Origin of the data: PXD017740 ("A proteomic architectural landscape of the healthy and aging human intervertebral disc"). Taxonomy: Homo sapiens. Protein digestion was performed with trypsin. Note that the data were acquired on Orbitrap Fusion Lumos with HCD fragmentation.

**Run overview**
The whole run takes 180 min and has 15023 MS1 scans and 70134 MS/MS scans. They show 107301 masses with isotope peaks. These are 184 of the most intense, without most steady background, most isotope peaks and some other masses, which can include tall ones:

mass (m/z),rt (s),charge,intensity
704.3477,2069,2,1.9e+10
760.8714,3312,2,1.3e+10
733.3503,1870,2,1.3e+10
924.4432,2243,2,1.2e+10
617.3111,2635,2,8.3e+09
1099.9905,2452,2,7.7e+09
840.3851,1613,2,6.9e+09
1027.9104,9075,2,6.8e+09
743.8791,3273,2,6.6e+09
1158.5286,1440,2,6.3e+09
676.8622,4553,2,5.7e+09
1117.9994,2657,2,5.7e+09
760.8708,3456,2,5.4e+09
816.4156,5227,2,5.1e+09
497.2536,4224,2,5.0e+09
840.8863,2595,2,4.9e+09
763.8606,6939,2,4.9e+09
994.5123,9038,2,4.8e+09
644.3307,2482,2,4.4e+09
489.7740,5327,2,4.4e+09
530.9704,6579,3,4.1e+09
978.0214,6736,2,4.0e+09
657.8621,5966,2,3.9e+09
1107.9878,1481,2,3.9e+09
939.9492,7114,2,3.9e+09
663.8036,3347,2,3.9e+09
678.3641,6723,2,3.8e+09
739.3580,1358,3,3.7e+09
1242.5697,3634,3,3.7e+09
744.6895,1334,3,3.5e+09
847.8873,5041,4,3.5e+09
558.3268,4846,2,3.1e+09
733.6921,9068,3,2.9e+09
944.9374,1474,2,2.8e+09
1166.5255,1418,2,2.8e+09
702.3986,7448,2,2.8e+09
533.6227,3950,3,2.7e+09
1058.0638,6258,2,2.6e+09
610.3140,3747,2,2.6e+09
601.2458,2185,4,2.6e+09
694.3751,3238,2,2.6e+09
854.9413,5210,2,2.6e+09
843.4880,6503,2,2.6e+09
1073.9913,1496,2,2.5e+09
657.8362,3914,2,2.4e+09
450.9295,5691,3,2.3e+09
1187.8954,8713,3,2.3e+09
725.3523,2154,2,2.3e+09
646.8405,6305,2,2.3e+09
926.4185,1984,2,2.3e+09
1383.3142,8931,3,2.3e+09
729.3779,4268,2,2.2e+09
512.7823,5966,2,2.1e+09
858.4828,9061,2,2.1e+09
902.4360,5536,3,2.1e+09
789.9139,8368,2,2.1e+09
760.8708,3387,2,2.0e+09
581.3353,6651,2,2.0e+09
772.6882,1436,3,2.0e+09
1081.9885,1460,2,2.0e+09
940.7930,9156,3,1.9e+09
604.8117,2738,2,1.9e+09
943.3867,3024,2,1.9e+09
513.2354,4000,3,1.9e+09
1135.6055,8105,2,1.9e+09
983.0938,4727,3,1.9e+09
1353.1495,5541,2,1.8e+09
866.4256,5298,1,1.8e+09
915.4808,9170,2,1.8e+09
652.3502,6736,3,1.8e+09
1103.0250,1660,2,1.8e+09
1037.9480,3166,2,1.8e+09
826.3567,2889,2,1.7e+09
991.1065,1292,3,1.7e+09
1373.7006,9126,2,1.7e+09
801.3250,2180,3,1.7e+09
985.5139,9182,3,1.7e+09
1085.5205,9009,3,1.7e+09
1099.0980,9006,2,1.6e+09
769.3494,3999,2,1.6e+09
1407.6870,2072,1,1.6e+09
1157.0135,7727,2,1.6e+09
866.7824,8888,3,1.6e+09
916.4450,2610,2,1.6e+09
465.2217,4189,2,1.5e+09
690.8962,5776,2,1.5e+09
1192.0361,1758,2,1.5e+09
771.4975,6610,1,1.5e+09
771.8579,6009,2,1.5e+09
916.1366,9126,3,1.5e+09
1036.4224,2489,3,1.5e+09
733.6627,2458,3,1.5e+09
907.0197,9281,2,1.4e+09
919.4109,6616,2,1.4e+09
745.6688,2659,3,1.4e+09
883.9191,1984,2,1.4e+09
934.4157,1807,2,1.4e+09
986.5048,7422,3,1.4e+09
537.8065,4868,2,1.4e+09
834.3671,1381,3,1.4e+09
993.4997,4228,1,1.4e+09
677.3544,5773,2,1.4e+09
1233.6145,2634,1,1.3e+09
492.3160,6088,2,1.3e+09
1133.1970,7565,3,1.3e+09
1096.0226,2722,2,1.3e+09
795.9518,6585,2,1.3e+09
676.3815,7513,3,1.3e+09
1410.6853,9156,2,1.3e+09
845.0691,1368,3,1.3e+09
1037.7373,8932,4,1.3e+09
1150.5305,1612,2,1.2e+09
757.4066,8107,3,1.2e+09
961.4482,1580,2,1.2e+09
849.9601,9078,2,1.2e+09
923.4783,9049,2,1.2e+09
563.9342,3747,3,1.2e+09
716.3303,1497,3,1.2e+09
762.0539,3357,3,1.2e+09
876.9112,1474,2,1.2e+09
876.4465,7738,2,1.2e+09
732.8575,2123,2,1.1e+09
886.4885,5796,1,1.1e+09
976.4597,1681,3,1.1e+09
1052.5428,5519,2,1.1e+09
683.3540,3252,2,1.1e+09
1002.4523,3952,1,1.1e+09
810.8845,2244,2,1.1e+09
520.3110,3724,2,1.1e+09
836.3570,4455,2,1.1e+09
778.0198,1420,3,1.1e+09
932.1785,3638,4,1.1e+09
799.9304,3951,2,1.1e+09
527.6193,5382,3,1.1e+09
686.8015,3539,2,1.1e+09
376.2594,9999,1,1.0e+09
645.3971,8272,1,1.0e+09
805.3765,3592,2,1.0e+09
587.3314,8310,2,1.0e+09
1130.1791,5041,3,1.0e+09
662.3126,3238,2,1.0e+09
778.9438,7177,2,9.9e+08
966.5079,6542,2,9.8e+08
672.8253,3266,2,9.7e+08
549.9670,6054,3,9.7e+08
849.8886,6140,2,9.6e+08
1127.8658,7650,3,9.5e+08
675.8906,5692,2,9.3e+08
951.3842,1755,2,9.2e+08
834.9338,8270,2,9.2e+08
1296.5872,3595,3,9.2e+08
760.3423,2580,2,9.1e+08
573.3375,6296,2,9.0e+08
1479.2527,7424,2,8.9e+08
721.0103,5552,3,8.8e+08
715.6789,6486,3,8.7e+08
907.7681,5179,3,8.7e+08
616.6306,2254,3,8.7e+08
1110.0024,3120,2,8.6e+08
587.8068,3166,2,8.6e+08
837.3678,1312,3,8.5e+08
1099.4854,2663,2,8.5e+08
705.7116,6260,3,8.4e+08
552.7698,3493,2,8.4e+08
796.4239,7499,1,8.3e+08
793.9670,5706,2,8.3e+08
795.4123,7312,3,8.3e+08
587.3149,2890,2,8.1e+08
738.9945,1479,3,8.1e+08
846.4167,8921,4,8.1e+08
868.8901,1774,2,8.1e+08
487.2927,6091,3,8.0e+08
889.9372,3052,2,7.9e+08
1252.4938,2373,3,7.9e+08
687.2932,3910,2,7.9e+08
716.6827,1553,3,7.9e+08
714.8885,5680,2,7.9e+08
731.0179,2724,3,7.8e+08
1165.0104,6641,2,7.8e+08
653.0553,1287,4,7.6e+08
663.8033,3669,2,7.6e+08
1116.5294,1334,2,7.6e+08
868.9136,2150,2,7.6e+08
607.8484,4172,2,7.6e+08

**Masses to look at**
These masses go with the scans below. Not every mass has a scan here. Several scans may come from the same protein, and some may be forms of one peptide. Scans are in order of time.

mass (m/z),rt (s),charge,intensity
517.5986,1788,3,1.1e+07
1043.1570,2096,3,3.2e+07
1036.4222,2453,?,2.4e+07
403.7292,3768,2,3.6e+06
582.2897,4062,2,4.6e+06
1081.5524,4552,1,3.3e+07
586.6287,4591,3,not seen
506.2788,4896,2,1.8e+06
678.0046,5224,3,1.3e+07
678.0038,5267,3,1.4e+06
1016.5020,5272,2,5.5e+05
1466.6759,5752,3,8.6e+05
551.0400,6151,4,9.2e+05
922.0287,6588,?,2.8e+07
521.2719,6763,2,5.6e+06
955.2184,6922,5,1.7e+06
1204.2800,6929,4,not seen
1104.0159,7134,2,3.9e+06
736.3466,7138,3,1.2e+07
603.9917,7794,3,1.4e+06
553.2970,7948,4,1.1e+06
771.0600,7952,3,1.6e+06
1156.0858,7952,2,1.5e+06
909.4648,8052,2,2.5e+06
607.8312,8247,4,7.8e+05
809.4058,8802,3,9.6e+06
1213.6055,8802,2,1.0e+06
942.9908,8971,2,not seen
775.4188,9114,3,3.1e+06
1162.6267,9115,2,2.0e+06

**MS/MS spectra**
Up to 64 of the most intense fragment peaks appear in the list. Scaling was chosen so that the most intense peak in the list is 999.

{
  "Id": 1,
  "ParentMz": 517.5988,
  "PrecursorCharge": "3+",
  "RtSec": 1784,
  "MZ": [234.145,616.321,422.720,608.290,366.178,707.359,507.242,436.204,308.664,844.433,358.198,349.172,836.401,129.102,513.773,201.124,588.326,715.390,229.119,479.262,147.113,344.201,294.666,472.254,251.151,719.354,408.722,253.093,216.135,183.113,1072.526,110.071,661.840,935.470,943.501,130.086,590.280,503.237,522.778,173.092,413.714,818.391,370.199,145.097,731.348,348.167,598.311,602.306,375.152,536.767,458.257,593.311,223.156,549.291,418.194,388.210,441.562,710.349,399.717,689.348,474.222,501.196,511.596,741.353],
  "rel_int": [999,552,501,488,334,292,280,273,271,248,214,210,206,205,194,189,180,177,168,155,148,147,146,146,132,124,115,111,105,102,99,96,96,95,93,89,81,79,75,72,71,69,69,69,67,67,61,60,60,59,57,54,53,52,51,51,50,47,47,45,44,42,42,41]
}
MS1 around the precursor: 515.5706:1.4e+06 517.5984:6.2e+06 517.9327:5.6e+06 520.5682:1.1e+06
Best hit: LDHLHVEVTASN[Deamidated]SK
Reliability: very high
Source protein: Inter-alpha-trypsin inhibitor heavy chain H5 (ITIH5, Q86UX2)
Assigned peaks:
- y1+, 147.113
- y2+, 234.145
- y3+, 349.172
- y4+, 436.204
- y5+, 507.242
- y6+, 608.290
- y7+, 707.359
- y8+, 836.401
- y9+, 935.470
- y10+, 1072.526
- y10++, 536.767
- y11++, 593.311
- y12++, 661.840
- y12+++, 441.562
- y13++, 719.354
- b2+, 229.119
- b3+, 366.178
- b4+, 479.262
- b5+, 616.321
- b5++, 308.664
- b6+, 715.390
- b6++, 358.198
- b7+, 844.433
- b7++, 422.720
- b8+, 943.501
- b8++, 472.254
- b9++, 522.778
- y1-H2O+, 129.102
- y1-NH3+, 130.086
- y2-H2O+, 216.135
- y4-H2O+, 418.194
- y6-H2O+, 590.280
- y7-H2O+, 689.348
- y8-H2O+, 818.391
- y13-H2O++, 710.349
- b3-H2O+, 348.167
- b5-H2O+, 598.311
- b7-H2O++, 413.714
- b9-H2O++, 513.773
- b10-H2O++, 549.291
- a2+, 201.124
- a5+, 588.326
- p-H2O+++, 511.596
- TA-CO internal, 145.097
- TA internal, 173.092
- HL-CO internal, 223.156
- HL internal, 251.151
- DH internal, 253.093
- TASN[Deamidated] internal, 375.152
- HLH internal, 388.210
- DHLH internal, 503.237
- Imm-H, 110.071

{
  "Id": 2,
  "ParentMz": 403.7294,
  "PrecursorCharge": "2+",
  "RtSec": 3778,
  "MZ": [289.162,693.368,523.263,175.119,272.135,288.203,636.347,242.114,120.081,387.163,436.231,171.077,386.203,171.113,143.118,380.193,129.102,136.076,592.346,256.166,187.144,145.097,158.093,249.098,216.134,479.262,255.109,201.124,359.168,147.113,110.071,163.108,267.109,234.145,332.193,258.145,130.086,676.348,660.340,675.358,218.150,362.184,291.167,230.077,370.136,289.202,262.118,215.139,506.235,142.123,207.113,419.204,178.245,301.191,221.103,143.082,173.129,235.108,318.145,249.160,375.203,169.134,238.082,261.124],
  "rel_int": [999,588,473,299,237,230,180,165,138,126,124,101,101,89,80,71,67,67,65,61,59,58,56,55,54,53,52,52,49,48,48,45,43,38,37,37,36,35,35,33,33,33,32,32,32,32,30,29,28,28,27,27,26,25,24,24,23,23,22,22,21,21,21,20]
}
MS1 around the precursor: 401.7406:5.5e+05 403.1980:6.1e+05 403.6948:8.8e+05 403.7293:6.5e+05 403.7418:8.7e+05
Best hit: LGLFSNR
Reliability: high
Other possibilities: LGLSFNR (very low)
The peaks leave doubt about the order of one residue pair.
Source protein: Spermatogenesis-associated protein 7 (SPATA7, Q9P0W8)
Assigned peaks, taking the likeliest candidate:
- y1+, 175.119
- y2+, 289.162
- y4+, 523.263
- y5+, 636.347
- y6+, 693.368
- b2+, 171.113
- y1-NH3+, 158.093
- y2-NH3+, 272.135
- y3-NH3+, 359.168
- y4-NH3+, 506.235
- y6-H2O+, 675.358
- y6-NH3+, 676.348
- a2+, 143.118
- FS-CO internal, 207.113
- FS internal, 235.108
- Imm-F, 120.081

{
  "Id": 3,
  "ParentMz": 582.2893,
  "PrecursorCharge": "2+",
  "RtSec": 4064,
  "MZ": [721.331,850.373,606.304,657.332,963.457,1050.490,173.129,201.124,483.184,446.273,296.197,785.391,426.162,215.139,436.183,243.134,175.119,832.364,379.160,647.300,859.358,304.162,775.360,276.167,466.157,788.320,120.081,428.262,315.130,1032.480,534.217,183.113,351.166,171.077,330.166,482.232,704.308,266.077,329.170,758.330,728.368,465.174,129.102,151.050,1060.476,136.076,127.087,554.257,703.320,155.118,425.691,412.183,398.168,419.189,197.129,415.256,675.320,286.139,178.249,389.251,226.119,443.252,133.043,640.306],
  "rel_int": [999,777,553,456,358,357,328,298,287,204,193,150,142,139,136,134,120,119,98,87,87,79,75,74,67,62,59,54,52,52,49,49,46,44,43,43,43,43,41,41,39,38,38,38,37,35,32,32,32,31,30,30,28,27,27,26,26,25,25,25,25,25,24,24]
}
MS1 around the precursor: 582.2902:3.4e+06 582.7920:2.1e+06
Best hit: LSLEN[Deamidated]C[Carbamidomethyl]GLTR
Reliability: very high
Source protein: Inter-alpha-trypsin inhibitor heavy chain H5 (ITIH5, Q86UX2)
Assigned peaks:
- y1+, 175.119
- y2+, 276.167
- y3+, 389.251
- y4+, 446.273
- y5+, 606.304
- y6+, 721.331
- y7+, 850.373
- y7++, 425.691
- y8+, 963.457
- y8++, 482.232
- y9+, 1050.490
- b2+, 201.124
- b4+, 443.252
- y4-H2O+, 428.262
- y6-H2O+, 703.320
- y6-NH3+, 704.308
- y7-H2O+, 832.364
- y9-H2O+, 1032.480
- b2-H2O+, 183.113
- b3-H2O+, 296.197
- a2+, 173.129
- a4+, 415.256
- LT-H2O internal, 197.129
- LT internal, 215.139
- LE internal, 243.134
- SLE internal, 330.166
- Imm-C(cam), 133.043

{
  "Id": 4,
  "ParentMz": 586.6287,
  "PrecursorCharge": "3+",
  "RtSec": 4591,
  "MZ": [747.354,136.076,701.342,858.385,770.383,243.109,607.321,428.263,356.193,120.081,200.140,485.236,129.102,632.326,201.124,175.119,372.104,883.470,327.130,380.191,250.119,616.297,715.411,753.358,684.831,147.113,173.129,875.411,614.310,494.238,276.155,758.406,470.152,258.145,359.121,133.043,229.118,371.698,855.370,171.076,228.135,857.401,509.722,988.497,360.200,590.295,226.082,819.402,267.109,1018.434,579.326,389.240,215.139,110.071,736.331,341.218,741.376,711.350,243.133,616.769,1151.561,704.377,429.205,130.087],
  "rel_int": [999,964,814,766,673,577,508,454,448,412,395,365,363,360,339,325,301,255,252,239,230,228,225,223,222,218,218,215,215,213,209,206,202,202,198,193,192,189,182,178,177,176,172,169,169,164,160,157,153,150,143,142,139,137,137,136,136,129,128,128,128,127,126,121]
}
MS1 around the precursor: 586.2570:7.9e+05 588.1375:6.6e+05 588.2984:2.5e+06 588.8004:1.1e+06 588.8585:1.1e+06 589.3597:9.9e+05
Best hit: NLEHLYLQN[Deamidated]NEIEK
Reliability: high
Source protein: Osteomodulin (OMD, Q99983)
Assigned peaks:
- y1+, 147.113
- y2+, 276.155
- y3+, 389.240
- y5+, 632.326
- y6+, 747.354
- y7+, 875.411
- y8+, 988.497
- y9+, 1151.561
- b2+, 228.135
- b4+, 494.238
- b5+, 607.321
- b6+, 770.383
- b7+, 883.470
- y1-H2O+, 129.102
- y1-NH3+, 130.087
- y2-H2O+, 258.145
- y5-H2O+, 614.310
- y7-H2O+, 857.401
- y7-NH3+, 858.385
- y7-H2O++, 429.205
- b5-NH3+, 590.295
- b6-NH3+, 753.358
- a2+, 200.140
- a5+, 579.326
- LE-CO internal, 215.139
- LE internal, 243.133
- EH internal, 267.109
- N[Deamidated]NE internal, 359.121
- LEH internal, 380.191
- Imm-H, 110.071
- Imm-Y, 136.076

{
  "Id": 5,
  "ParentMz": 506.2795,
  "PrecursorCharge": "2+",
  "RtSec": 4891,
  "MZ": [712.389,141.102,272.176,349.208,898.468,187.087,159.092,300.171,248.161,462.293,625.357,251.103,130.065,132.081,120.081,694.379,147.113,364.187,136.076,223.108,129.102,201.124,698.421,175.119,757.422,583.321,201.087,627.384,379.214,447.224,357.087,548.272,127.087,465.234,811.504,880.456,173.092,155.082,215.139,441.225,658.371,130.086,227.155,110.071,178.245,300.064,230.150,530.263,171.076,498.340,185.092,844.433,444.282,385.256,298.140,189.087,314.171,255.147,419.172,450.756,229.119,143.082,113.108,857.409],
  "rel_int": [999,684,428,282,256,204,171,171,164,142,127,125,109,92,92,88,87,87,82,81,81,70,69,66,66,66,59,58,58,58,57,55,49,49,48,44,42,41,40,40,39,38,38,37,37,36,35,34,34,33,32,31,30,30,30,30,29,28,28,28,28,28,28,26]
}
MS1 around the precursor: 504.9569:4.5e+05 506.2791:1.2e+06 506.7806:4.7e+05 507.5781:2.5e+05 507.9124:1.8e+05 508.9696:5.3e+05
Best hit: LWSYLTTK
Reliability: very high
Source protein: Inter-alpha-trypsin inhibitor heavy chain H5 (ITIH5, Q86UX2)
Assigned peaks:
- y1+, 147.113
- y2+, 248.161
- y3+, 349.208
- y4+, 462.293
- y5+, 625.357
- y6+, 712.389
- y7+, 898.468
- b2+, 300.171
- y1-H2O+, 129.102
- y1-NH3+, 130.086
- y2-H2O+, 230.150
- y4-H2O+, 444.282
- y6-H2O+, 694.379
- y7-H2O+, 880.456
- y7-NH3++, 441.225
- a2+, 272.176
- LT internal, 215.139
- SY-CO internal, 223.108
- SY internal, 251.103
- SYL internal, 364.187
- SYLT internal, 465.234
- Imm-Y, 136.076
- Imm-W, 159.092

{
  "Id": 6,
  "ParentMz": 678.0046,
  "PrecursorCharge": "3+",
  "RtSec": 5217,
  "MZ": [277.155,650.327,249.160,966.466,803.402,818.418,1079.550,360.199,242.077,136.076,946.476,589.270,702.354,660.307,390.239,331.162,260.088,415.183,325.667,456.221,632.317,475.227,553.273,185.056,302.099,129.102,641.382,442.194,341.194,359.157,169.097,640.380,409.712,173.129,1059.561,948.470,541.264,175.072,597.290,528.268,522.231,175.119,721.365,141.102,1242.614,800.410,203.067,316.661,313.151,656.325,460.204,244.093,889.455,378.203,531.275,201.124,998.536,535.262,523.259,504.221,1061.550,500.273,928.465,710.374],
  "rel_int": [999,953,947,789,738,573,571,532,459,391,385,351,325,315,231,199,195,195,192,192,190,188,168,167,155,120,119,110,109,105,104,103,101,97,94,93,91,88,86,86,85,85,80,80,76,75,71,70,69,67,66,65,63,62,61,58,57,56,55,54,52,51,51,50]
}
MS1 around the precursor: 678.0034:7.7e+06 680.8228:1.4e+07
Best hit: DSGVTVN[Deamidated]GELIGAPAPPN[Deamidated]GHK
Reliability: high
Source protein: Inter-alpha-trypsin inhibitor heavy chain H5 (ITIH5, Q86UX2)
Assigned peaks:
- y3+, 341.194
- y4+, 456.221
- y5+, 553.273
- y6+, 650.327
- y6++, 325.667
- y7+, 721.365
- y8+, 818.418
- y8++, 409.712
- y9+, 889.455
- y10+, 946.476
- y11+, 1059.561
- b2+, 203.067
- b3+, 260.088
- b4+, 359.157
- b5+, 460.204
- y1-H2O+, 129.102
- b2-H2O+, 185.056
- b3-H2O+, 242.077
- b5-H2O+, 442.194
- b6-H2O+, 541.264
- a2+, 175.072
- a4+, 331.162
- N[Deamidated]GE internal, 302.099
- N[Deamidated]GEL internal, 415.183
- PPN[Deamidated]GH internal, 504.221

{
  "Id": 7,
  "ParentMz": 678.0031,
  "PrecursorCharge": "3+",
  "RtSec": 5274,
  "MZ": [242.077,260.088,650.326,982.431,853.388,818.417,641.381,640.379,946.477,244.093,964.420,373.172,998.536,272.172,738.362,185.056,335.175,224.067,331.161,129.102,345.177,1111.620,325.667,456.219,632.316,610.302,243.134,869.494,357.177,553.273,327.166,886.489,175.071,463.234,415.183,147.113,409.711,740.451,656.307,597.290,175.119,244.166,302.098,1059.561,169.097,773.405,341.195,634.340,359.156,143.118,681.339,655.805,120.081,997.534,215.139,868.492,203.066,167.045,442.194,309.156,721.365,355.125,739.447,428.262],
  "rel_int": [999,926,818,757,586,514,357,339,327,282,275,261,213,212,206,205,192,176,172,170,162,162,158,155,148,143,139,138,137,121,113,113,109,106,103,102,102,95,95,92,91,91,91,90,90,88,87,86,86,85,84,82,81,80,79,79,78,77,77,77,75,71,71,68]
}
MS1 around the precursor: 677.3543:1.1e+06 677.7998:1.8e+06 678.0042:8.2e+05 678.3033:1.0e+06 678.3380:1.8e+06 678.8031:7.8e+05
The same precursor as scan 6. Shared peaks include scan 6's y5+, y6+, y6++, y7+, y8+, y8++, y10+ and y11+.
Best hit: DSGVTVN[Deamidated]GELIGAPAPPN[Deamidated]GHK
Reliability: high
Source protein: Inter-alpha-trypsin inhibitor heavy chain H5 (ITIH5, Q86UX2)
Assigned peaks:
- y1+, 147.113
- y3+, 341.195
- y4+, 456.219
- y5+, 553.273
- y6+, 650.326
- y6++, 325.667
- y7+, 721.365
- y8+, 818.417
- y8++, 409.711
- y10+, 946.477
- y11+, 1059.561
- b2+, 203.066
- b3+, 260.088
- b4+, 359.156
- y1-H2O+, 129.102
- b2-H2O+, 185.056
- b3-H2O+, 242.077
- b5-H2O+, 442.194
- a2+, 175.071
- a4+, 331.161
- AP internal, 169.097
- EL-CO internal, 215.139
- EL internal, 243.134
- N[Deamidated]GE internal, 302.098
- SGVT internal, 345.177
- TVN[Deamidated]G internal, 373.172
- N[Deamidated]GEL internal, 415.183

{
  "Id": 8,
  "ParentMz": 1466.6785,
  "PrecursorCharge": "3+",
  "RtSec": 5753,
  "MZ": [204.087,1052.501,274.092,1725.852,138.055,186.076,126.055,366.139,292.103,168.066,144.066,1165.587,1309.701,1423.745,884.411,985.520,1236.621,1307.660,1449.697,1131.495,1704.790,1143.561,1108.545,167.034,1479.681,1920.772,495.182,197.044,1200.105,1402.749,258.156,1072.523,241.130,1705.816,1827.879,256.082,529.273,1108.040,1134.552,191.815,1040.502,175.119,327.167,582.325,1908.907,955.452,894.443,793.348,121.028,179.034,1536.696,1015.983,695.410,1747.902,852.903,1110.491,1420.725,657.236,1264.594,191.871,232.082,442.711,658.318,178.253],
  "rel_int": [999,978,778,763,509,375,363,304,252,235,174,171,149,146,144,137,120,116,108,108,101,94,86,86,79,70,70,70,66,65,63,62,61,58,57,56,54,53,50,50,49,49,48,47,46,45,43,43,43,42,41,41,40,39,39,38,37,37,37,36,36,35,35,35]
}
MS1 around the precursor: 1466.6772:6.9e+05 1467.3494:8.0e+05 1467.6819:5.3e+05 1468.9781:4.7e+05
Best hit: TRPGEAGPGASGPESGAGPAPTQLAALPAPEEAGPER with O-linked sugar of composition HexNAc1Hex1NeuAc2 (+947.323 Da) (unlocalised)
Reliability: high
Source protein: von Willebrand factor A domain-containing protein 1 (VWA1, Q6PCB0)
Assigned peaks:
- y1+, 175.119
- y5+, 529.273
- y6+, 658.318
- y8+, 884.411
- y8++, 442.711
- y9+, 955.452
- y10+, 1052.501
- y11+, 1165.587
- y12+, 1236.621
- y13+, 1307.660
- b2+, 258.156
- b10+, 894.443
- b14+, 1264.594
- b17+, 1479.681
- b18+, 1536.696
- b20+, 1704.790
- b20++, 852.903
- b23++, 1015.983
- b24++, 1072.523
- b25++, 1108.040
- b26++, 1143.561
- b27++, 1200.105
- b2-NH3+, 241.130
- b26-H2O++, 1134.552
- HexNAc fragment oxonium, 138.055
- HexNAc fragment oxonium, 144.066
- HexNAc-2H2O oxonium, 168.066
- HexNAc-H2O oxonium, 186.076
- HexNAc oxonium, 204.087
- NeuAc-H2O oxonium, 274.092
- NeuAc oxonium, 292.103
- HexHexNAc oxonium, 366.139
- HexHexNAcNeuAc oxonium, 657.236
- Y0++, 1725.852
- PTQ internal, 327.167
- PTQLAA internal, 582.325
- b25++ M+1, 1108.545

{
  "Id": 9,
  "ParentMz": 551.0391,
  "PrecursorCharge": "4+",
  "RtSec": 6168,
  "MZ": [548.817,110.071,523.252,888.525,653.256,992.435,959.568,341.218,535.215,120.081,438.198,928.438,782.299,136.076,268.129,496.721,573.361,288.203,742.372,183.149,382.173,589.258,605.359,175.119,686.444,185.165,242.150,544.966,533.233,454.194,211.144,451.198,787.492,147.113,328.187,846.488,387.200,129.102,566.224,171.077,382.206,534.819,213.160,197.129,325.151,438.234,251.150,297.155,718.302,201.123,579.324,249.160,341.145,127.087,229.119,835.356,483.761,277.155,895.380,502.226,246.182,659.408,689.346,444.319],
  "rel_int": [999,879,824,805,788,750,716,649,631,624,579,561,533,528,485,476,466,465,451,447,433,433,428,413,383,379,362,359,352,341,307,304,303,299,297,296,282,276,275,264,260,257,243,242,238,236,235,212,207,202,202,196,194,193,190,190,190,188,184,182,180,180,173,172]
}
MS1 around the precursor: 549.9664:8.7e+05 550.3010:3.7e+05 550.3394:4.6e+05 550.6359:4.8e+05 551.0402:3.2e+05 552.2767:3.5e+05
Best hit: IQIHSPLGIHIPLESDM[Oxidation]ER
Reliability: very high
Source protein: Amine oxidase [copper-containing] 2 (AOC2, O75106)
Assigned peaks:
- y1+, 175.119
- y3+, 451.198
- y4+, 566.224
- y5+, 653.256
- y6+, 782.299
- y7+, 895.380
- y8+, 992.435
- y8++, 496.721
- b2+, 242.150
- b5+, 579.324
- b8+, 846.488
- b9+, 959.568
- b10++, 548.817
- b11++, 605.359
- y3-CH4SO+, 387.200
- y4-CH4SO+, 502.226
- y5-CH4SO+, 589.258
- y6-CH4SO+, 718.302
- y8-CH4SO+, 928.438
- Imm-H, 110.071

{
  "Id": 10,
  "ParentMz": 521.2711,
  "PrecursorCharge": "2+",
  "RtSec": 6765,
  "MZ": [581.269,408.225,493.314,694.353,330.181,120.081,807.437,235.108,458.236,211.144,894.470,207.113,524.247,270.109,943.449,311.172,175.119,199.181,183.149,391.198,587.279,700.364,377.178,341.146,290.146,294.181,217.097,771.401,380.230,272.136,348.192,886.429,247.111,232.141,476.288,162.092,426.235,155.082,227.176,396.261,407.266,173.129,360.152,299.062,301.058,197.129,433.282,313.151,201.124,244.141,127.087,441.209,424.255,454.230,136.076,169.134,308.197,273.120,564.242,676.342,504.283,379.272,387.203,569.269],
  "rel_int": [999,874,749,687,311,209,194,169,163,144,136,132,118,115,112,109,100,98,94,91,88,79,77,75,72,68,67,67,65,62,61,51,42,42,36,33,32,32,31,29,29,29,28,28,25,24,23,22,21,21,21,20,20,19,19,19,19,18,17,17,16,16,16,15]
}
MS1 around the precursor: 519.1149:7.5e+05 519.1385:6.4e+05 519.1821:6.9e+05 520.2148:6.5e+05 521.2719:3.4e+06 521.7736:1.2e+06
Best hit: FSIIGFSN[Deamidated]R
Reliability: very high
Source protein: Inter-alpha-trypsin inhibitor heavy chain H5 (ITIH5, Q86UX2)
Assigned peaks:
- y1+, 175.119
- y2+, 290.146
- y3+, 377.178
- y4+, 524.247
- y5+, 581.269
- y6+, 694.353
- y7+, 807.437
- y8+, 894.470
- b2+, 235.108
- b3+, 348.192
- y2-H2O+, 272.136
- y2-NH3+, 273.120
- y3-NH3+, 360.152
- y5-NH3+, 564.242
- y6-H2O+, 676.342
- b2-H2O+, 217.097
- b3-H2O+, 330.181
- a2+, 207.113
- SI-CO internal, 173.129
- II-CO internal, 199.181
- SI internal, 201.124
- II internal, 227.176
- Imm-F, 120.081

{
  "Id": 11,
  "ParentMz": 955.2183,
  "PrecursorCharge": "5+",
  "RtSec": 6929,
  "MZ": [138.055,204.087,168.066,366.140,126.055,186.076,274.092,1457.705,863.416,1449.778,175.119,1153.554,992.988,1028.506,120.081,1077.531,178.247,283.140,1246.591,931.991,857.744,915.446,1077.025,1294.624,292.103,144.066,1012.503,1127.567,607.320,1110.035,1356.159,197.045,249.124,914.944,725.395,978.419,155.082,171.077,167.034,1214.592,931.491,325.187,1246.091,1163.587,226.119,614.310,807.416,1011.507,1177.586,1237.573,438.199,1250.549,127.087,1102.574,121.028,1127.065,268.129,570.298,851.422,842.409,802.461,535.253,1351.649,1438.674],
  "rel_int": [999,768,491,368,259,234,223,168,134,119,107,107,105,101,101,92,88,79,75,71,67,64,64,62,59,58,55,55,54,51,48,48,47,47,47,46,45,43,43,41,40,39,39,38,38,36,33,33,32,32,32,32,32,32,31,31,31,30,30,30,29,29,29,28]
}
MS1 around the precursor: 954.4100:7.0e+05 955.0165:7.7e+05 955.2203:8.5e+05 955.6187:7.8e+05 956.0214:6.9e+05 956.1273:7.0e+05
Best hit: MNLTVMC[Carbamidomethyl]PSIDPLHYHHLTYIR plus an N-glycan near 2061 Da; its composition is open
Reliability: high
Source protein: Osteomodulin (OMD, Q99983)
Assigned peaks:
- y1+, 175.119
- y6+, 802.461
- y8+, 1102.574
- y11+, 1449.778
- y11++, 725.395
- y15++, 931.491
- y16++, 1011.507
- y17++, 1077.025
- HexNAc fragment oxonium, 138.055
- HexNAc fragment oxonium, 144.066
- HexNAc-2H2O oxonium, 168.066
- HexNAc-H2O oxonium, 186.076
- HexNAc oxonium, 204.087
- HexHexNAc oxonium, 366.140
- Y0++, 1356.159
- Y1++, 1457.705
- y15++ M+1, 931.991
- y17++ M+1, 1077.531

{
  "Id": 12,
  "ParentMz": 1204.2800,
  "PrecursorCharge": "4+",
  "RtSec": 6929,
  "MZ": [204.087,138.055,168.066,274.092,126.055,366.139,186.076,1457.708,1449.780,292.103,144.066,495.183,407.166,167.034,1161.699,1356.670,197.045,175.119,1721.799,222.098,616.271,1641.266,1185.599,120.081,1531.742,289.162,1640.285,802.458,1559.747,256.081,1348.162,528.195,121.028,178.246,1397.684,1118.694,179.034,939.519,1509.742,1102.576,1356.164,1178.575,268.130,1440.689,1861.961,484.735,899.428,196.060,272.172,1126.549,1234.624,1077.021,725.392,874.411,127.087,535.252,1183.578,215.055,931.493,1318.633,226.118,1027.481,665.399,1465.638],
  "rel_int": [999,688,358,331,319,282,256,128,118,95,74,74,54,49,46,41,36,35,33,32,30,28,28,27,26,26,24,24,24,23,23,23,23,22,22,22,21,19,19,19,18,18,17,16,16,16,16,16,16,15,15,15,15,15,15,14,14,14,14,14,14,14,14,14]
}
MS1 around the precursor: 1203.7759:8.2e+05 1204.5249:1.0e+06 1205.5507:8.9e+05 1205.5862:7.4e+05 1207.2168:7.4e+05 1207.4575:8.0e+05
Best hit: MN[Glycan:HexNAc5Hex4Fuc1NeuAc1]LTVMC[Carbamidomethyl]PSIDPLHYHHLTYIR via the M+2 peak
Reliability: high
Source protein: Osteomodulin (OMD, Q99983)
Assigned peaks:
- y1+, 175.119
- y5+, 665.399
- y6+, 802.458
- y7+, 939.519
- y8+, 1102.576
- y11+, 1449.780
- y11++, 725.392
- y15+, 1861.961
- y15++, 931.493
- y17++, 1077.021
- y18++, 1126.549
- HexNAc fragment oxonium, 138.055
- HexNAc fragment oxonium, 144.066
- HexNAc-2H2O oxonium, 168.066
- HexNAc-H2O oxonium, 186.076
- HexNAc oxonium, 204.087
- NeuAc-H2O oxonium, 274.092
- NeuAc oxonium, 292.103
- HexHexNAc oxonium, 366.139
- Hex2HexNAc oxonium, 528.195
- Y0++, 1356.164
- Y1++, 1457.708
- Y3++, 1640.285
- Y0++ M+1, 1356.670

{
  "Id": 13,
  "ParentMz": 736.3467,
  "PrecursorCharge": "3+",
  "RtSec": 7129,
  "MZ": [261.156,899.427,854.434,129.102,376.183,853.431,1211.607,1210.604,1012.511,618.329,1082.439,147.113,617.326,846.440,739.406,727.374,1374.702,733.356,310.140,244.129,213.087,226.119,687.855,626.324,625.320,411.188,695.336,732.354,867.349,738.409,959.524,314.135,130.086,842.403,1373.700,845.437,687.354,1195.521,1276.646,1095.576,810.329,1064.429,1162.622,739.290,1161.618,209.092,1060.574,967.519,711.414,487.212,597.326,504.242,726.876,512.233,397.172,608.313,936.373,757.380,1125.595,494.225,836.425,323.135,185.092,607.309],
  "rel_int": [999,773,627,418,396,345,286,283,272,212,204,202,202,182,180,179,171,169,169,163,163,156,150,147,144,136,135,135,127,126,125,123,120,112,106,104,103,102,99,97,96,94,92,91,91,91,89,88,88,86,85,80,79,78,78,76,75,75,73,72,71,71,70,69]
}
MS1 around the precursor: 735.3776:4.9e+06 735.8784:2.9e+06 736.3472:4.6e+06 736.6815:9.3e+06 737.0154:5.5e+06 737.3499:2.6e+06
Best hit: VHEEEDAGSQLIGFYDEIR
Reliability: high
Source protein: Inter-alpha-trypsin inhibitor heavy chain H5 (ITIH5, Q86UX2)
Assigned peaks:
- y5+, 695.336
- y6+, 842.403
- y7+, 899.427
- y8+, 1012.511
- y9+, 1125.595
- b6+, 739.290
- b7+, 810.329
- b8+, 867.349
- b10+, 1082.439
- b11+, 1195.521
- y10-H2O++, 618.329
- b9-H2O+, 936.373
- b10-H2O+, 1064.429

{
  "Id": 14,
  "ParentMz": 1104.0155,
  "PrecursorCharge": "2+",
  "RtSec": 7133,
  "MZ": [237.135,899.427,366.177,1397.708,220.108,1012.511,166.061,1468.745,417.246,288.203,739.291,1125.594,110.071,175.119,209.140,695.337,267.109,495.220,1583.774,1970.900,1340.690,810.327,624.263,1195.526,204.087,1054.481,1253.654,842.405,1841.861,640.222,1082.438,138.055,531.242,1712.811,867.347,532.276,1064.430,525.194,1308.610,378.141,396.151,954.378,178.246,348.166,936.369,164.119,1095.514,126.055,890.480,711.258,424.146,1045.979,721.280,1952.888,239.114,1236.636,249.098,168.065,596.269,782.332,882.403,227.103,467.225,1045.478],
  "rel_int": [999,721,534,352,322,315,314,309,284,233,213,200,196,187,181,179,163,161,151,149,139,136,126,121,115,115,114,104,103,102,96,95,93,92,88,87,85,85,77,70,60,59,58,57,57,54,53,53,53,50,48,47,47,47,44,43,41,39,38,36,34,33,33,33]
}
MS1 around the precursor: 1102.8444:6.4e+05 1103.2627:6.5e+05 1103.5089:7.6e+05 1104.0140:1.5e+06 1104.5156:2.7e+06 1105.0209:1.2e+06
The same neutral mass as scan 13, at another charge and at about the same time. The peaks in common include that scan's b8+, b10+, b11+, y5+, y6+, y7+, y8+ and y9+.
Best hit: VHEEEDAGSQLIGFYDEIR
Reliability: very high
Source protein: Inter-alpha-trypsin inhibitor heavy chain H5 (ITIH5, Q86UX2)
Assigned peaks:
- y1+, 175.119
- y2+, 288.203
- y3+, 417.246
- y4+, 532.276
- y5+, 695.337
- y6+, 842.405
- y7+, 899.427
- y8+, 1012.511
- y9+, 1125.594
- y10+, 1253.654
- y11+, 1340.690
- y12+, 1397.708
- y13+, 1468.745
- y14+, 1583.774
- y15+, 1712.811
- y16+, 1841.861
- y17+, 1970.900
- y18++, 1054.481
- b2+, 237.135
- b3+, 366.177
- b4+, 495.220
- b5+, 624.263
- b6+, 739.291
- b7+, 810.327
- b8+, 867.347
- b9+, 954.378
- b10+, 1082.438
- b11+, 1195.526
- b12+, 1308.610
- y7-NH3+, 882.403
- y10-NH3+, 1236.636
- y17-H2O+, 1952.888
- y18-H2O++, 1045.478
- y18-NH3++, 1045.979
- b3-H2O+, 348.166
- b6-H2O+, 721.280
- b9-H2O+, 936.369
- b10-H2O+, 1064.430
- a2+, 209.140
- a4+, 467.225
- a5+, 596.269
- a7+, 782.332
- p-NH3++, 1095.514
- HE-CO internal, 239.114
- HE-H2O internal, 249.098
- HE internal, 267.109
- HEE-H2O internal, 378.141
- HEE internal, 396.151
- HEEE internal, 525.194
- Imm-H, 110.071

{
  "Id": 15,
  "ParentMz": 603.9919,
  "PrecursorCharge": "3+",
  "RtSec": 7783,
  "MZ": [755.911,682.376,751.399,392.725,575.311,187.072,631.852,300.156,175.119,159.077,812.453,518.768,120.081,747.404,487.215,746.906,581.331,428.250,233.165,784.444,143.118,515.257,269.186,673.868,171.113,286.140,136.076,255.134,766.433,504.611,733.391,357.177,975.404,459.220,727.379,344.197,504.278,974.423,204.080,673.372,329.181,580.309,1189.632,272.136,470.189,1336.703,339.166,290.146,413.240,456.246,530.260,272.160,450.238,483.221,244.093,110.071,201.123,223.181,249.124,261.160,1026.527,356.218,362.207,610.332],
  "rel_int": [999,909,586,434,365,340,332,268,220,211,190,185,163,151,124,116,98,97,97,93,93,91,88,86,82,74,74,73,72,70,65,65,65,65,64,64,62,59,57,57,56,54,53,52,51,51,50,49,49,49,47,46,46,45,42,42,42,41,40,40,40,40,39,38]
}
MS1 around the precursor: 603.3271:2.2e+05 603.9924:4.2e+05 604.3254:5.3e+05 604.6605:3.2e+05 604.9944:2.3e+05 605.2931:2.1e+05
Best hit: DALFTILHDLRPQDR
Reliability: very high
Source protein: Inter-alpha-trypsin inhibitor heavy chain H5 (ITIH5, Q86UX2)
Assigned peaks:
- y1+, 175.119
- y2+, 290.146
- y4+, 515.257
- y6+, 784.444
- y6++, 392.725
- y7++, 450.238
- y8++, 518.768
- y9++, 575.311
- y10++, 631.852
- y11++, 682.376
- y12++, 755.911
- y12+++, 504.278
- y13++, 812.453
- b2+, 187.072
- b3+, 300.156
- b9+, 1026.527
- y2-H2O+, 272.136
- y6-H2O+, 766.433
- y11-H2O++, 673.372
- y11-NH3++, 673.868
- y12-H2O++, 746.906
- y12-NH3++, 747.404
- b5-H2O+, 530.260
- a2+, 159.077
- a3+, 272.160
- LF-CO internal, 233.165
- QD internal, 244.093
- FT internal, 249.124
- LF internal, 261.160
- LFT-H2O internal, 344.197
- LFT internal, 362.207
- Imm-H, 110.071
- Imm-F, 120.081
- y12+++ M+1, 504.611

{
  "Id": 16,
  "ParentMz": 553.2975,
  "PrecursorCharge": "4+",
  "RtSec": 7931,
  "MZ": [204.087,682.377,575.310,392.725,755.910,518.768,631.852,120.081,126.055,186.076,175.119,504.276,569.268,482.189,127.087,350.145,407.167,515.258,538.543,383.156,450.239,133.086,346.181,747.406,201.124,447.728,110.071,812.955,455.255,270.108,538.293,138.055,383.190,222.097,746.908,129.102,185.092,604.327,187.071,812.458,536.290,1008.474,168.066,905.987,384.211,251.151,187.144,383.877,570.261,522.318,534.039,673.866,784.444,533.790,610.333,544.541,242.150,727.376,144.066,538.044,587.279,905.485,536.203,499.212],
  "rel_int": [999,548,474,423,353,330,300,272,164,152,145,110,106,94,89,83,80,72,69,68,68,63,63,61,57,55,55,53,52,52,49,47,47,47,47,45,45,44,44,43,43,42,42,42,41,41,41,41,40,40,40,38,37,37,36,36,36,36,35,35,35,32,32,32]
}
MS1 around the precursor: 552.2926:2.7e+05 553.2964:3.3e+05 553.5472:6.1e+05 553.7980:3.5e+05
Compared with scan 15, the neutral mass is about 400.21 Da heavier. The peaks in common include scan 15's y7++, y8++, y9++, y10++, y11++, y12++, y12+++ and y13++. Shifted by that mass: that scan's b2+ to 587.279 (b5+ here).
Best hit: QTK[Carbamyl]DALFTILHDLRPQDR
Reliability: high
Other possibilities: [Carbamyl]-QTKDALFTILHDLRPQDR (very low)
The site of the modification is ambiguous.
Source protein: Inter-alpha-trypsin inhibitor heavy chain H5 (ITIH5, Q86UX2)
Assigned peaks, taking the likeliest candidate:
- y1+, 175.119
- y4+, 515.258
- y6+, 784.444
- y6++, 392.725
- y7++, 450.239
- y8++, 518.768
- y8+++, 346.181
- y9++, 575.310
- y9+++, 383.877
- y10++, 631.852
- y11++, 682.377
- y11+++, 455.255
- y12++, 755.910
- y12+++, 504.276
- y13++, 812.458
- y15++, 905.485
- b5+, 587.279
- y6-NH3++, 384.211
- y11-NH3++, 673.866
- y12-H2O++, 746.908
- b4-NH3+, 499.212
- b5-H2O+, 569.268
- DA internal, 187.071
- LH internal, 251.151
- Imm-H, 110.071
- Imm-F, 120.081
- y12-H2O++ M+1, 747.406
- y13++ M+1, 812.955
- y15++ M+1, 905.987

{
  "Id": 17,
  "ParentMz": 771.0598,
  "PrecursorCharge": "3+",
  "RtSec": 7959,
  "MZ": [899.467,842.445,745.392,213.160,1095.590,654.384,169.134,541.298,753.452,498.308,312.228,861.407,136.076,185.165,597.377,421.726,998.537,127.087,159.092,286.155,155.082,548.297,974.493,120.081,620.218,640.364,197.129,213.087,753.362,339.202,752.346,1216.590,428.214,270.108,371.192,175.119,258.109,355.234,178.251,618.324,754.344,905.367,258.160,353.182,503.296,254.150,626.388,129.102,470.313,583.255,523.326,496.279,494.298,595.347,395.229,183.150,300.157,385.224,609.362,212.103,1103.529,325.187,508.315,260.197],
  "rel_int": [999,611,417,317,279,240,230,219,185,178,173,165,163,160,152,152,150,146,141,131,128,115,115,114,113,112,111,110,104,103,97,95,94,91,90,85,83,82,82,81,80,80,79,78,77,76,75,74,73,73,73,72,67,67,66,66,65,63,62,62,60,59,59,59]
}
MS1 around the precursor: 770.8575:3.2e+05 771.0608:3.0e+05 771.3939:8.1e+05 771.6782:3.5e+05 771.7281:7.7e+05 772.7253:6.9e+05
Best hit: VLVWVTDGGSSDPVGPPMQELK
Reliability: high
Source protein: von Willebrand factor A domain-containing protein 1 (VWA1, Q6PCB0)
Assigned peaks:
- y2+, 260.197
- y6+, 745.392
- y7+, 842.445
- y7++, 421.726
- y8+, 899.467
- y9+, 998.537
- y10+, 1095.590
- y10++, 548.297
- b2+, 213.160
- b3+, 312.228
- b4+, 498.308
- b5+, 597.377
- b12+, 1216.590
- y1-H2O+, 129.102
- a2+, 185.165
- a4+, 470.313
- GP-CO internal, 127.087
- GP internal, 155.082
- PV-CO internal, 169.134
- PV internal, 197.129
- DP internal, 213.087
- PVG internal, 254.150
- QE internal, 258.109
- VW-CO internal, 258.160
- VW internal, 286.155
- QEL-H2O internal, 353.182
- QEL internal, 371.192
- VWV internal, 385.224
- PPMQE internal, 583.255
- Imm-W, 159.092

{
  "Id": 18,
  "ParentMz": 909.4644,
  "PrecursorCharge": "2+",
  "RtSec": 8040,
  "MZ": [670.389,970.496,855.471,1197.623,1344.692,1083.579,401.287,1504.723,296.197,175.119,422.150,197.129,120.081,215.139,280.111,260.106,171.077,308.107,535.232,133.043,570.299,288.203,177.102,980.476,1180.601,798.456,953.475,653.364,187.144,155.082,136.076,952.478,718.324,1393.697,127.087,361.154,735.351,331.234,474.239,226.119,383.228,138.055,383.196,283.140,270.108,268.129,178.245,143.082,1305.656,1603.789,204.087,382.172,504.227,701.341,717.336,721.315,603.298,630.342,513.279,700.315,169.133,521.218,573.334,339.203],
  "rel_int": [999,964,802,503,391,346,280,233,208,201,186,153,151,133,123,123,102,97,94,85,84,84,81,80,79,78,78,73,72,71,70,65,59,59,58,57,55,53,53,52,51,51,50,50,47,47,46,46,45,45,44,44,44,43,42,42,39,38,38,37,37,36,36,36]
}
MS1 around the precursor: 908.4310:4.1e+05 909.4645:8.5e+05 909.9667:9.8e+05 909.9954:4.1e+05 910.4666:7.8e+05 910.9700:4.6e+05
Best hit: LTVC[Carbamidomethyl]FNIDGQPGDILR
Reliability: very high
Source protein: Inter-alpha-trypsin inhibitor heavy chain H5 (ITIH5, Q86UX2)
Assigned peaks:
- y1+, 175.119
- y2+, 288.203
- y3+, 401.287
- y5+, 573.334
- y6+, 670.389
- y8+, 855.471
- y9+, 970.496
- y10+, 1083.579
- y11+, 1197.623
- y12+, 1344.692
- y13+, 1504.723
- y14+, 1603.789
- b2+, 215.139
- b4+, 474.239
- b6+, 735.351
- y6-NH3+, 653.364
- y9-H2O+, 952.478
- y9-NH3+, 953.475
- y11-NH3+, 1180.601
- b2-H2O+, 197.129
- b3-H2O+, 296.197
- b5-H2O+, 603.298
- b6-H2O+, 717.336
- b6-NH3+, 718.324
- a2+, 187.144
- PG-CO internal, 127.087
- PG internal, 155.082
- QP internal, 226.119
- VC[Carbamidomethyl] internal, 260.106
- PGD internal, 270.108
- C[Carbamidomethyl]F-CO internal, 280.111
- GQP internal, 283.140
- C[Carbamidomethyl]F internal, 308.107
- TVC[Carbamidomethyl] internal, 361.154
- PGDI internal, 383.196
- C[Carbamidomethyl]FN internal, 422.150
- VC[Carbamidomethyl]FN internal, 521.218
- C[Carbamidomethyl]FNI internal, 535.232
- Imm-F, 120.081
- Imm-C(cam), 133.043

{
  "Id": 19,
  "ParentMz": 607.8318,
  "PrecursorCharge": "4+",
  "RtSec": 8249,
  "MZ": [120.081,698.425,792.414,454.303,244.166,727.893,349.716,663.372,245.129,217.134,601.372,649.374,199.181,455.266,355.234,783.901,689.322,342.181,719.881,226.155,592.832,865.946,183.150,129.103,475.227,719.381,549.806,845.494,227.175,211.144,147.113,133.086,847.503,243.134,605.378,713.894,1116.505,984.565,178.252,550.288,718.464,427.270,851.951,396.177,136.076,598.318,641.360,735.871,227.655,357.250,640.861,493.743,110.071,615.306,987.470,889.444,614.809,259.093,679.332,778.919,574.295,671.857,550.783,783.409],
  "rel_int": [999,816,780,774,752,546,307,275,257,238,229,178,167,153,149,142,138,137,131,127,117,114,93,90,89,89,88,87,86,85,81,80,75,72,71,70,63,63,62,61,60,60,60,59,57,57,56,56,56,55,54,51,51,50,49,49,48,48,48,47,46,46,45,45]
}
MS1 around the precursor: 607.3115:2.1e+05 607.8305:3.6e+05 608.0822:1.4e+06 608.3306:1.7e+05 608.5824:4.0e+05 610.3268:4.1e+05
Best hit: LLQLHLEHNNLEEFPFPLPK
Reliability: very high
Source protein: Osteomodulin (OMD, Q99983)
Assigned peaks:
- y1+, 147.113
- y2+, 244.166
- y3+, 357.250
- y4+, 454.303
- y4++, 227.655
- y5+, 601.372
- y6+, 698.425
- y6++, 349.716
- y7+, 845.494
- b2+, 227.175
- b3+, 355.234
- b5+, 605.378
- b6+, 718.464
- b7+, 847.503
- b8+, 984.565
- b9++, 549.806
- b11++, 663.372
- b12++, 727.893
- b13++, 792.414
- b14++, 865.946
- y1-H2O+, 129.103
- y2-H2O+, 226.155
- b10-NH3++, 598.318
- b12-NH3++, 719.381
- b13-H2O++, 783.409
- b13-NH3++, 783.901
- a2+, 199.181
- PL-CO internal, 183.150
- PL internal, 211.144
- FP-CO internal, 217.134
- LE internal, 243.134
- FP internal, 245.129
- EE internal, 259.093
- NNL internal, 342.181
- PFPL internal, 455.266
- Imm-H, 110.071
- Imm-F, 120.081
- b12-NH3++ M+1, 719.881

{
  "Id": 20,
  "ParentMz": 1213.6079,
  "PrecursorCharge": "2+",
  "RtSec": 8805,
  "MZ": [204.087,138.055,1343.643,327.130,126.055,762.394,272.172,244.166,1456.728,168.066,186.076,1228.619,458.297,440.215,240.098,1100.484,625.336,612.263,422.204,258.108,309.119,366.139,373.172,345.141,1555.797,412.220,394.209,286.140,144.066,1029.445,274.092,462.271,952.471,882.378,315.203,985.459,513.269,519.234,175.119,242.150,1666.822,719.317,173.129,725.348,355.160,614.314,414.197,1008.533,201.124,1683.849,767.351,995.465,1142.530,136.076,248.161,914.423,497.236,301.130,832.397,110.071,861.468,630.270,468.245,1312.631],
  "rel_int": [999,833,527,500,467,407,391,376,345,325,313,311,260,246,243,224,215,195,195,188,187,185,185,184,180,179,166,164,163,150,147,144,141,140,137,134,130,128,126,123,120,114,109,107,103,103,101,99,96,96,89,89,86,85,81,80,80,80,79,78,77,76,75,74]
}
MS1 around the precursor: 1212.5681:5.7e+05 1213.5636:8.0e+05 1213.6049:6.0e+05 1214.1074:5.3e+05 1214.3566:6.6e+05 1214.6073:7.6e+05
Best hit: EQSIGDIQVLN[Deamidated]GYFVHYFAPK
Reliability: very high
Source protein: Inter-alpha-trypsin inhibitor heavy chain H5 (ITIH5, Q86UX2)
Assigned peaks:
- y2+, 244.166
- y3+, 315.203
- y4+, 462.271
- y5+, 625.336
- y6+, 762.394
- y7+, 861.468
- y8+, 1008.533
- y10+, 1228.619
- y11+, 1343.643
- y12+, 1456.728
- y13+, 1555.797
- y14+, 1683.849
- b2+, 258.108
- b3+, 345.141
- b6+, 630.270
- y14-NH3+, 1666.822
- b2-H2O+, 240.098
- b3-H2O+, 327.130
- b4-H2O+, 440.215
- b5-H2O+, 497.236
- b6-H2O+, 612.263
- b7-H2O+, 725.348
- b9-H2O+, 952.471
- SI-CO internal, 173.129
- SI internal, 201.124
- IQ internal, 242.150
- IGD internal, 286.140
- HY internal, 301.130
- SIGD internal, 373.172
- GDIQ internal, 414.197
- HYFA internal, 519.234
- Imm-H, 110.071
- Imm-Y, 136.076

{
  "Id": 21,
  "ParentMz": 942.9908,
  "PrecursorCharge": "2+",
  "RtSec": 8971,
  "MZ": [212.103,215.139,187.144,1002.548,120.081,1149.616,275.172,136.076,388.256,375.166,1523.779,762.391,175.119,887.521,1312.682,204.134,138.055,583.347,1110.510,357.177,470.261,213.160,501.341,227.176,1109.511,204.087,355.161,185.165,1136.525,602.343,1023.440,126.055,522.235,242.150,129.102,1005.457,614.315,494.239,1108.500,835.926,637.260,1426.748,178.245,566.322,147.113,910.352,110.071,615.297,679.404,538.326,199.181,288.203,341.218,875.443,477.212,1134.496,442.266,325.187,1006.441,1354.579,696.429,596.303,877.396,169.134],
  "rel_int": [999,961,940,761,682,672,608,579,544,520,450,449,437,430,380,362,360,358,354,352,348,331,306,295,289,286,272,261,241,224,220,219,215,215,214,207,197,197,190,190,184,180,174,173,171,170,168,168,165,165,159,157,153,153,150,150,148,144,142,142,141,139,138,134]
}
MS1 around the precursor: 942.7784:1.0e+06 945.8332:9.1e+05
Best hit: TLFPNYFN[Deamidated]GSEIIIAGK
Reliability: very high
Source protein: Inter-alpha-trypsin inhibitor heavy chain H5 (ITIH5, Q86UX2)
Assigned peaks:
- y1+, 147.113
- y2+, 204.134
- y3+, 275.172
- y4+, 388.256
- y5+, 501.341
- y9+, 887.521
- y10+, 1002.548
- y11+, 1149.616
- y12+, 1312.682
- y14+, 1523.779
- y14++, 762.391
- y15++, 835.926
- b2+, 215.139
- y1-H2O+, 129.102
- a2+, 187.144
- II-CO internal, 199.181
- PN internal, 212.103
- II internal, 227.176
- IAG internal, 242.150
- PNY internal, 375.166
- FPNY internal, 522.235
- PNYFN[Deamidated] internal, 637.260
- Imm-F, 120.081
- Imm-Y, 136.076

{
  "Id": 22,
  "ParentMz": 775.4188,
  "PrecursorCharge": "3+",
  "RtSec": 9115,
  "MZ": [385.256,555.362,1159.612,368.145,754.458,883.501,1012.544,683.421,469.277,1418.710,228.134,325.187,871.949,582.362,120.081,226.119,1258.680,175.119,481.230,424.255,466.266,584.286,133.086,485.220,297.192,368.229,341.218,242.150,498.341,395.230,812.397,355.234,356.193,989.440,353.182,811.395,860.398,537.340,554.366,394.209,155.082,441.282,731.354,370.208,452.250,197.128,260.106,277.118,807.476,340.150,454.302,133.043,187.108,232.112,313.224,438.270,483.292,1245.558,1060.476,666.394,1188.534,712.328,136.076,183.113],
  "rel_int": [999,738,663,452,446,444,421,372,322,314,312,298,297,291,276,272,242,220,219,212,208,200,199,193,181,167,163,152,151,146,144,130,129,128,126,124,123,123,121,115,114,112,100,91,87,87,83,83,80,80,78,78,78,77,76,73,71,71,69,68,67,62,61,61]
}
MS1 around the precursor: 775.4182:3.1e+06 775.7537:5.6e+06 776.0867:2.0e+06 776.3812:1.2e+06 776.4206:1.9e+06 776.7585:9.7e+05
Best hit: GAVQLLPGAVC[Carbamidomethyl]VFEEAQGLPLR
Reliability: very high
Source protein: Amine oxidase [copper-containing] 2 (AOC2, O75106)
Assigned peaks:
- y1+, 175.119
- y3+, 385.256
- y4+, 498.341
- y5+, 555.362
- y6+, 683.421
- y7+, 754.458
- y8+, 883.501
- y9+, 1012.544
- y10+, 1159.612
- y11+, 1258.680
- y12+, 1418.710
- y16++, 871.949
- b3+, 228.134
- b4+, 356.193
- b5+, 469.277
- b6+, 582.362
- b9+, 807.476
- y3-NH3+, 368.229
- y6-NH3+, 666.394
- b5-NH3+, 452.250
- a5+, 441.282
- a6+, 554.366
- PG internal, 155.082
- PGA internal, 226.119
- VC[Carbamidomethyl]-CO internal, 232.112
- QL internal, 242.150
- VC[Carbamidomethyl] internal, 260.106
- FE internal, 277.118
- PGAV internal, 325.187
- VQL internal, 341.218
- QLL internal, 355.234
- AQGL internal, 370.208
- VQLL internal, 454.302
- PGAVC[Carbamidomethyl] internal, 485.220
- PGAVC[Carbamidomethyl]V internal, 584.286
- Imm-F, 120.081
- Imm-C(cam), 133.043

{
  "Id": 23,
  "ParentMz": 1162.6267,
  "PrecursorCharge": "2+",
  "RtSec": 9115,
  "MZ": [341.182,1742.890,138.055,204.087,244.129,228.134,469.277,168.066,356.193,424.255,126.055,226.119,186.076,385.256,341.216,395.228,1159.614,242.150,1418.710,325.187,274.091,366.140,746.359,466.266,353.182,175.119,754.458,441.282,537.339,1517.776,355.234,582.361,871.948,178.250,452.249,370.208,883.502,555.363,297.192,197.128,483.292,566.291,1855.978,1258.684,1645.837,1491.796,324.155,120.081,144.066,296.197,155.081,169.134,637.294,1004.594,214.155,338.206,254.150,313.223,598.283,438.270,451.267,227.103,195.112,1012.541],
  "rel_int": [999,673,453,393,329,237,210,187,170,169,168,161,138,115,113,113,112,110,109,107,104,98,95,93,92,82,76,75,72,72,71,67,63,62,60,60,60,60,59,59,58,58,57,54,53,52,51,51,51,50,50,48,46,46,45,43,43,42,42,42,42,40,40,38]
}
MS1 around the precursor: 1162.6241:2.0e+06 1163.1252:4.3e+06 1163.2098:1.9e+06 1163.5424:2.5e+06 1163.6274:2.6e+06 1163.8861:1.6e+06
The same neutral mass as scan 22, in a different charge state and at about the same time. Recurring here: that scan's y5+, y7+, y8+, y9+, y10+, y11+, y12+ and y16++.
Best hit: GAVQLLPGAVC[Carbamidomethyl]VFEEAQGLPLR
Reliability: very high
Source protein: Amine oxidase [copper-containing] 2 (AOC2, O75106)
Assigned peaks:
- y1+, 175.119
- y3+, 385.256
- y5+, 555.363
- y7+, 754.458
- y8+, 883.502
- y9+, 1012.541
- y10+, 1159.614
- y11+, 1258.684
- y12+, 1418.710
- y13+, 1517.776
- y15+, 1645.837
- y16+, 1742.890
- y16++, 871.948
- y17+, 1855.978
- b3+, 228.134
- b4+, 356.193
- b5+, 469.277
- b6+, 582.361
- b5-H2O+, 451.267
- b5-NH3+, 452.249
- a5+, 441.282
- PGA internal, 226.119
- PGAV internal, 325.187
- VQL internal, 341.216
- QLL internal, 355.234
- AQGL internal, 370.208
- Imm-F, 120.081

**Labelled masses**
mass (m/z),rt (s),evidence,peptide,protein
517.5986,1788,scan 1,LDHLHVEVTASN[Deamidated]SK,ITIH5
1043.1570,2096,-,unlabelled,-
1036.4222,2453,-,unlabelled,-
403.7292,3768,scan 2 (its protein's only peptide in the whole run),LGLFSNR,SPATA7 (rests on one peptide)
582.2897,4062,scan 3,LSLEN[Deamidated]C[Carbamidomethyl]GLTR,ITIH5
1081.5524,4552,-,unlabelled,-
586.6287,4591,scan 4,NLEHLYLQN[Deamidated]NEIEK,OMD
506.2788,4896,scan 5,LWSYLTTK,ITIH5
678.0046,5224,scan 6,DSGVTVN[Deamidated]GELIGAPAPPN[Deamidated]GHK,ITIH5
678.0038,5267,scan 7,DSGVTVN[Deamidated]GELIGAPAPPN[Deamidated]GHK,ITIH5
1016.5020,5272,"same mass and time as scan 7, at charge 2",DSGVTVN[Deamidated]GELIGAPAPPN[Deamidated]GHK,ITIH5
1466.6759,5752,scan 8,TRPGEAGPGASGPESGAGPAPTQLAALPAPEEAGPER with O-linked sugar of composition HexNAc1Hex1NeuAc2 (+947.323 Da); the site is not settled,VWA1
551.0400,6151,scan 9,IQIHSPLGIHIPLESDM[Oxidation]ER,AOC2
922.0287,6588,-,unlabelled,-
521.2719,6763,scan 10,FSIIGFSN[Deamidated]R,ITIH5
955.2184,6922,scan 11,MNLTVMC[Carbamidomethyl]PSIDPLHYHHLTYIR plus an N-glycan near 2061 Da; its composition is open,OMD
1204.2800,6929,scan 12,MN[Glycan:HexNAc5Hex4Fuc1NeuAc1]LTVMC[Carbamidomethyl]PSIDPLHYHHLTYIR via the M+2 peak,OMD
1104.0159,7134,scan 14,VHEEEDAGSQLIGFYDEIR,ITIH5
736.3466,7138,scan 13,VHEEEDAGSQLIGFYDEIR,ITIH5
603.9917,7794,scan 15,DALFTILHDLRPQDR,ITIH5
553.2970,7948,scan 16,QTK[Carbamyl]DALFTILHDLRPQDR (site uncertain),ITIH5
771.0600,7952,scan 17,VLVWVTDGGSSDPVGPPMQELK,VWA1
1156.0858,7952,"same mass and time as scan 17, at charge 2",VLVWVTDGGSSDPVGPPMQELK,VWA1
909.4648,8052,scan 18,LTVC[Carbamidomethyl]FNIDGQPGDILR,ITIH5
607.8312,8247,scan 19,LLQLHLEHNNLEEFPFPLPK,OMD
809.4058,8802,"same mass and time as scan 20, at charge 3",EQSIGDIQVLN[Deamidated]GYFVHYFAPK,ITIH5
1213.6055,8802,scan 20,EQSIGDIQVLN[Deamidated]GYFVHYFAPK,ITIH5
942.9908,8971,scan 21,TLFPNYFN[Deamidated]GSEIIIAGK,ITIH5
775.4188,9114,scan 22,GAVQLLPGAVC[Carbamidomethyl]VFEEAQGLPLR,AOC2
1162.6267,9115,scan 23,GAVQLLPGAVC[Carbamidomethyl]VFEEAQGLPLR,AOC2

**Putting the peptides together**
- Scans 1, 3, 5, 6, 7, 10, 13, 14, 15, 16, 18, 20 and 21: 11 peptides of Inter-alpha-trypsin inhibitor heavy chain H5 (ITIH5, Q86UX2). These scans cover residues 267-287, 313-339, 450-459, 461-479, 501-517, 523-536, 576-583, 693-708 and 715-735 of its 942 residues.
- Scans 4, 11, 12 and 19: 3 peptides of Osteomodulin (OMD, Q99983). These scans cover residues 143-162 and 301-336 of its 421 residues.
- Scans 8 and 17: 2 peptides of von Willebrand factor A domain-containing protein 1 (VWA1, Q6PCB0). These scans cover residues 138-159 and 301-337 of its 445 residues.
- Scans 9, 22 and 23: 2 peptides of Amine oxidase [copper-containing] 2 (AOC2, O75106). These scans cover residues 414-435 and 601-619 of its 756 residues.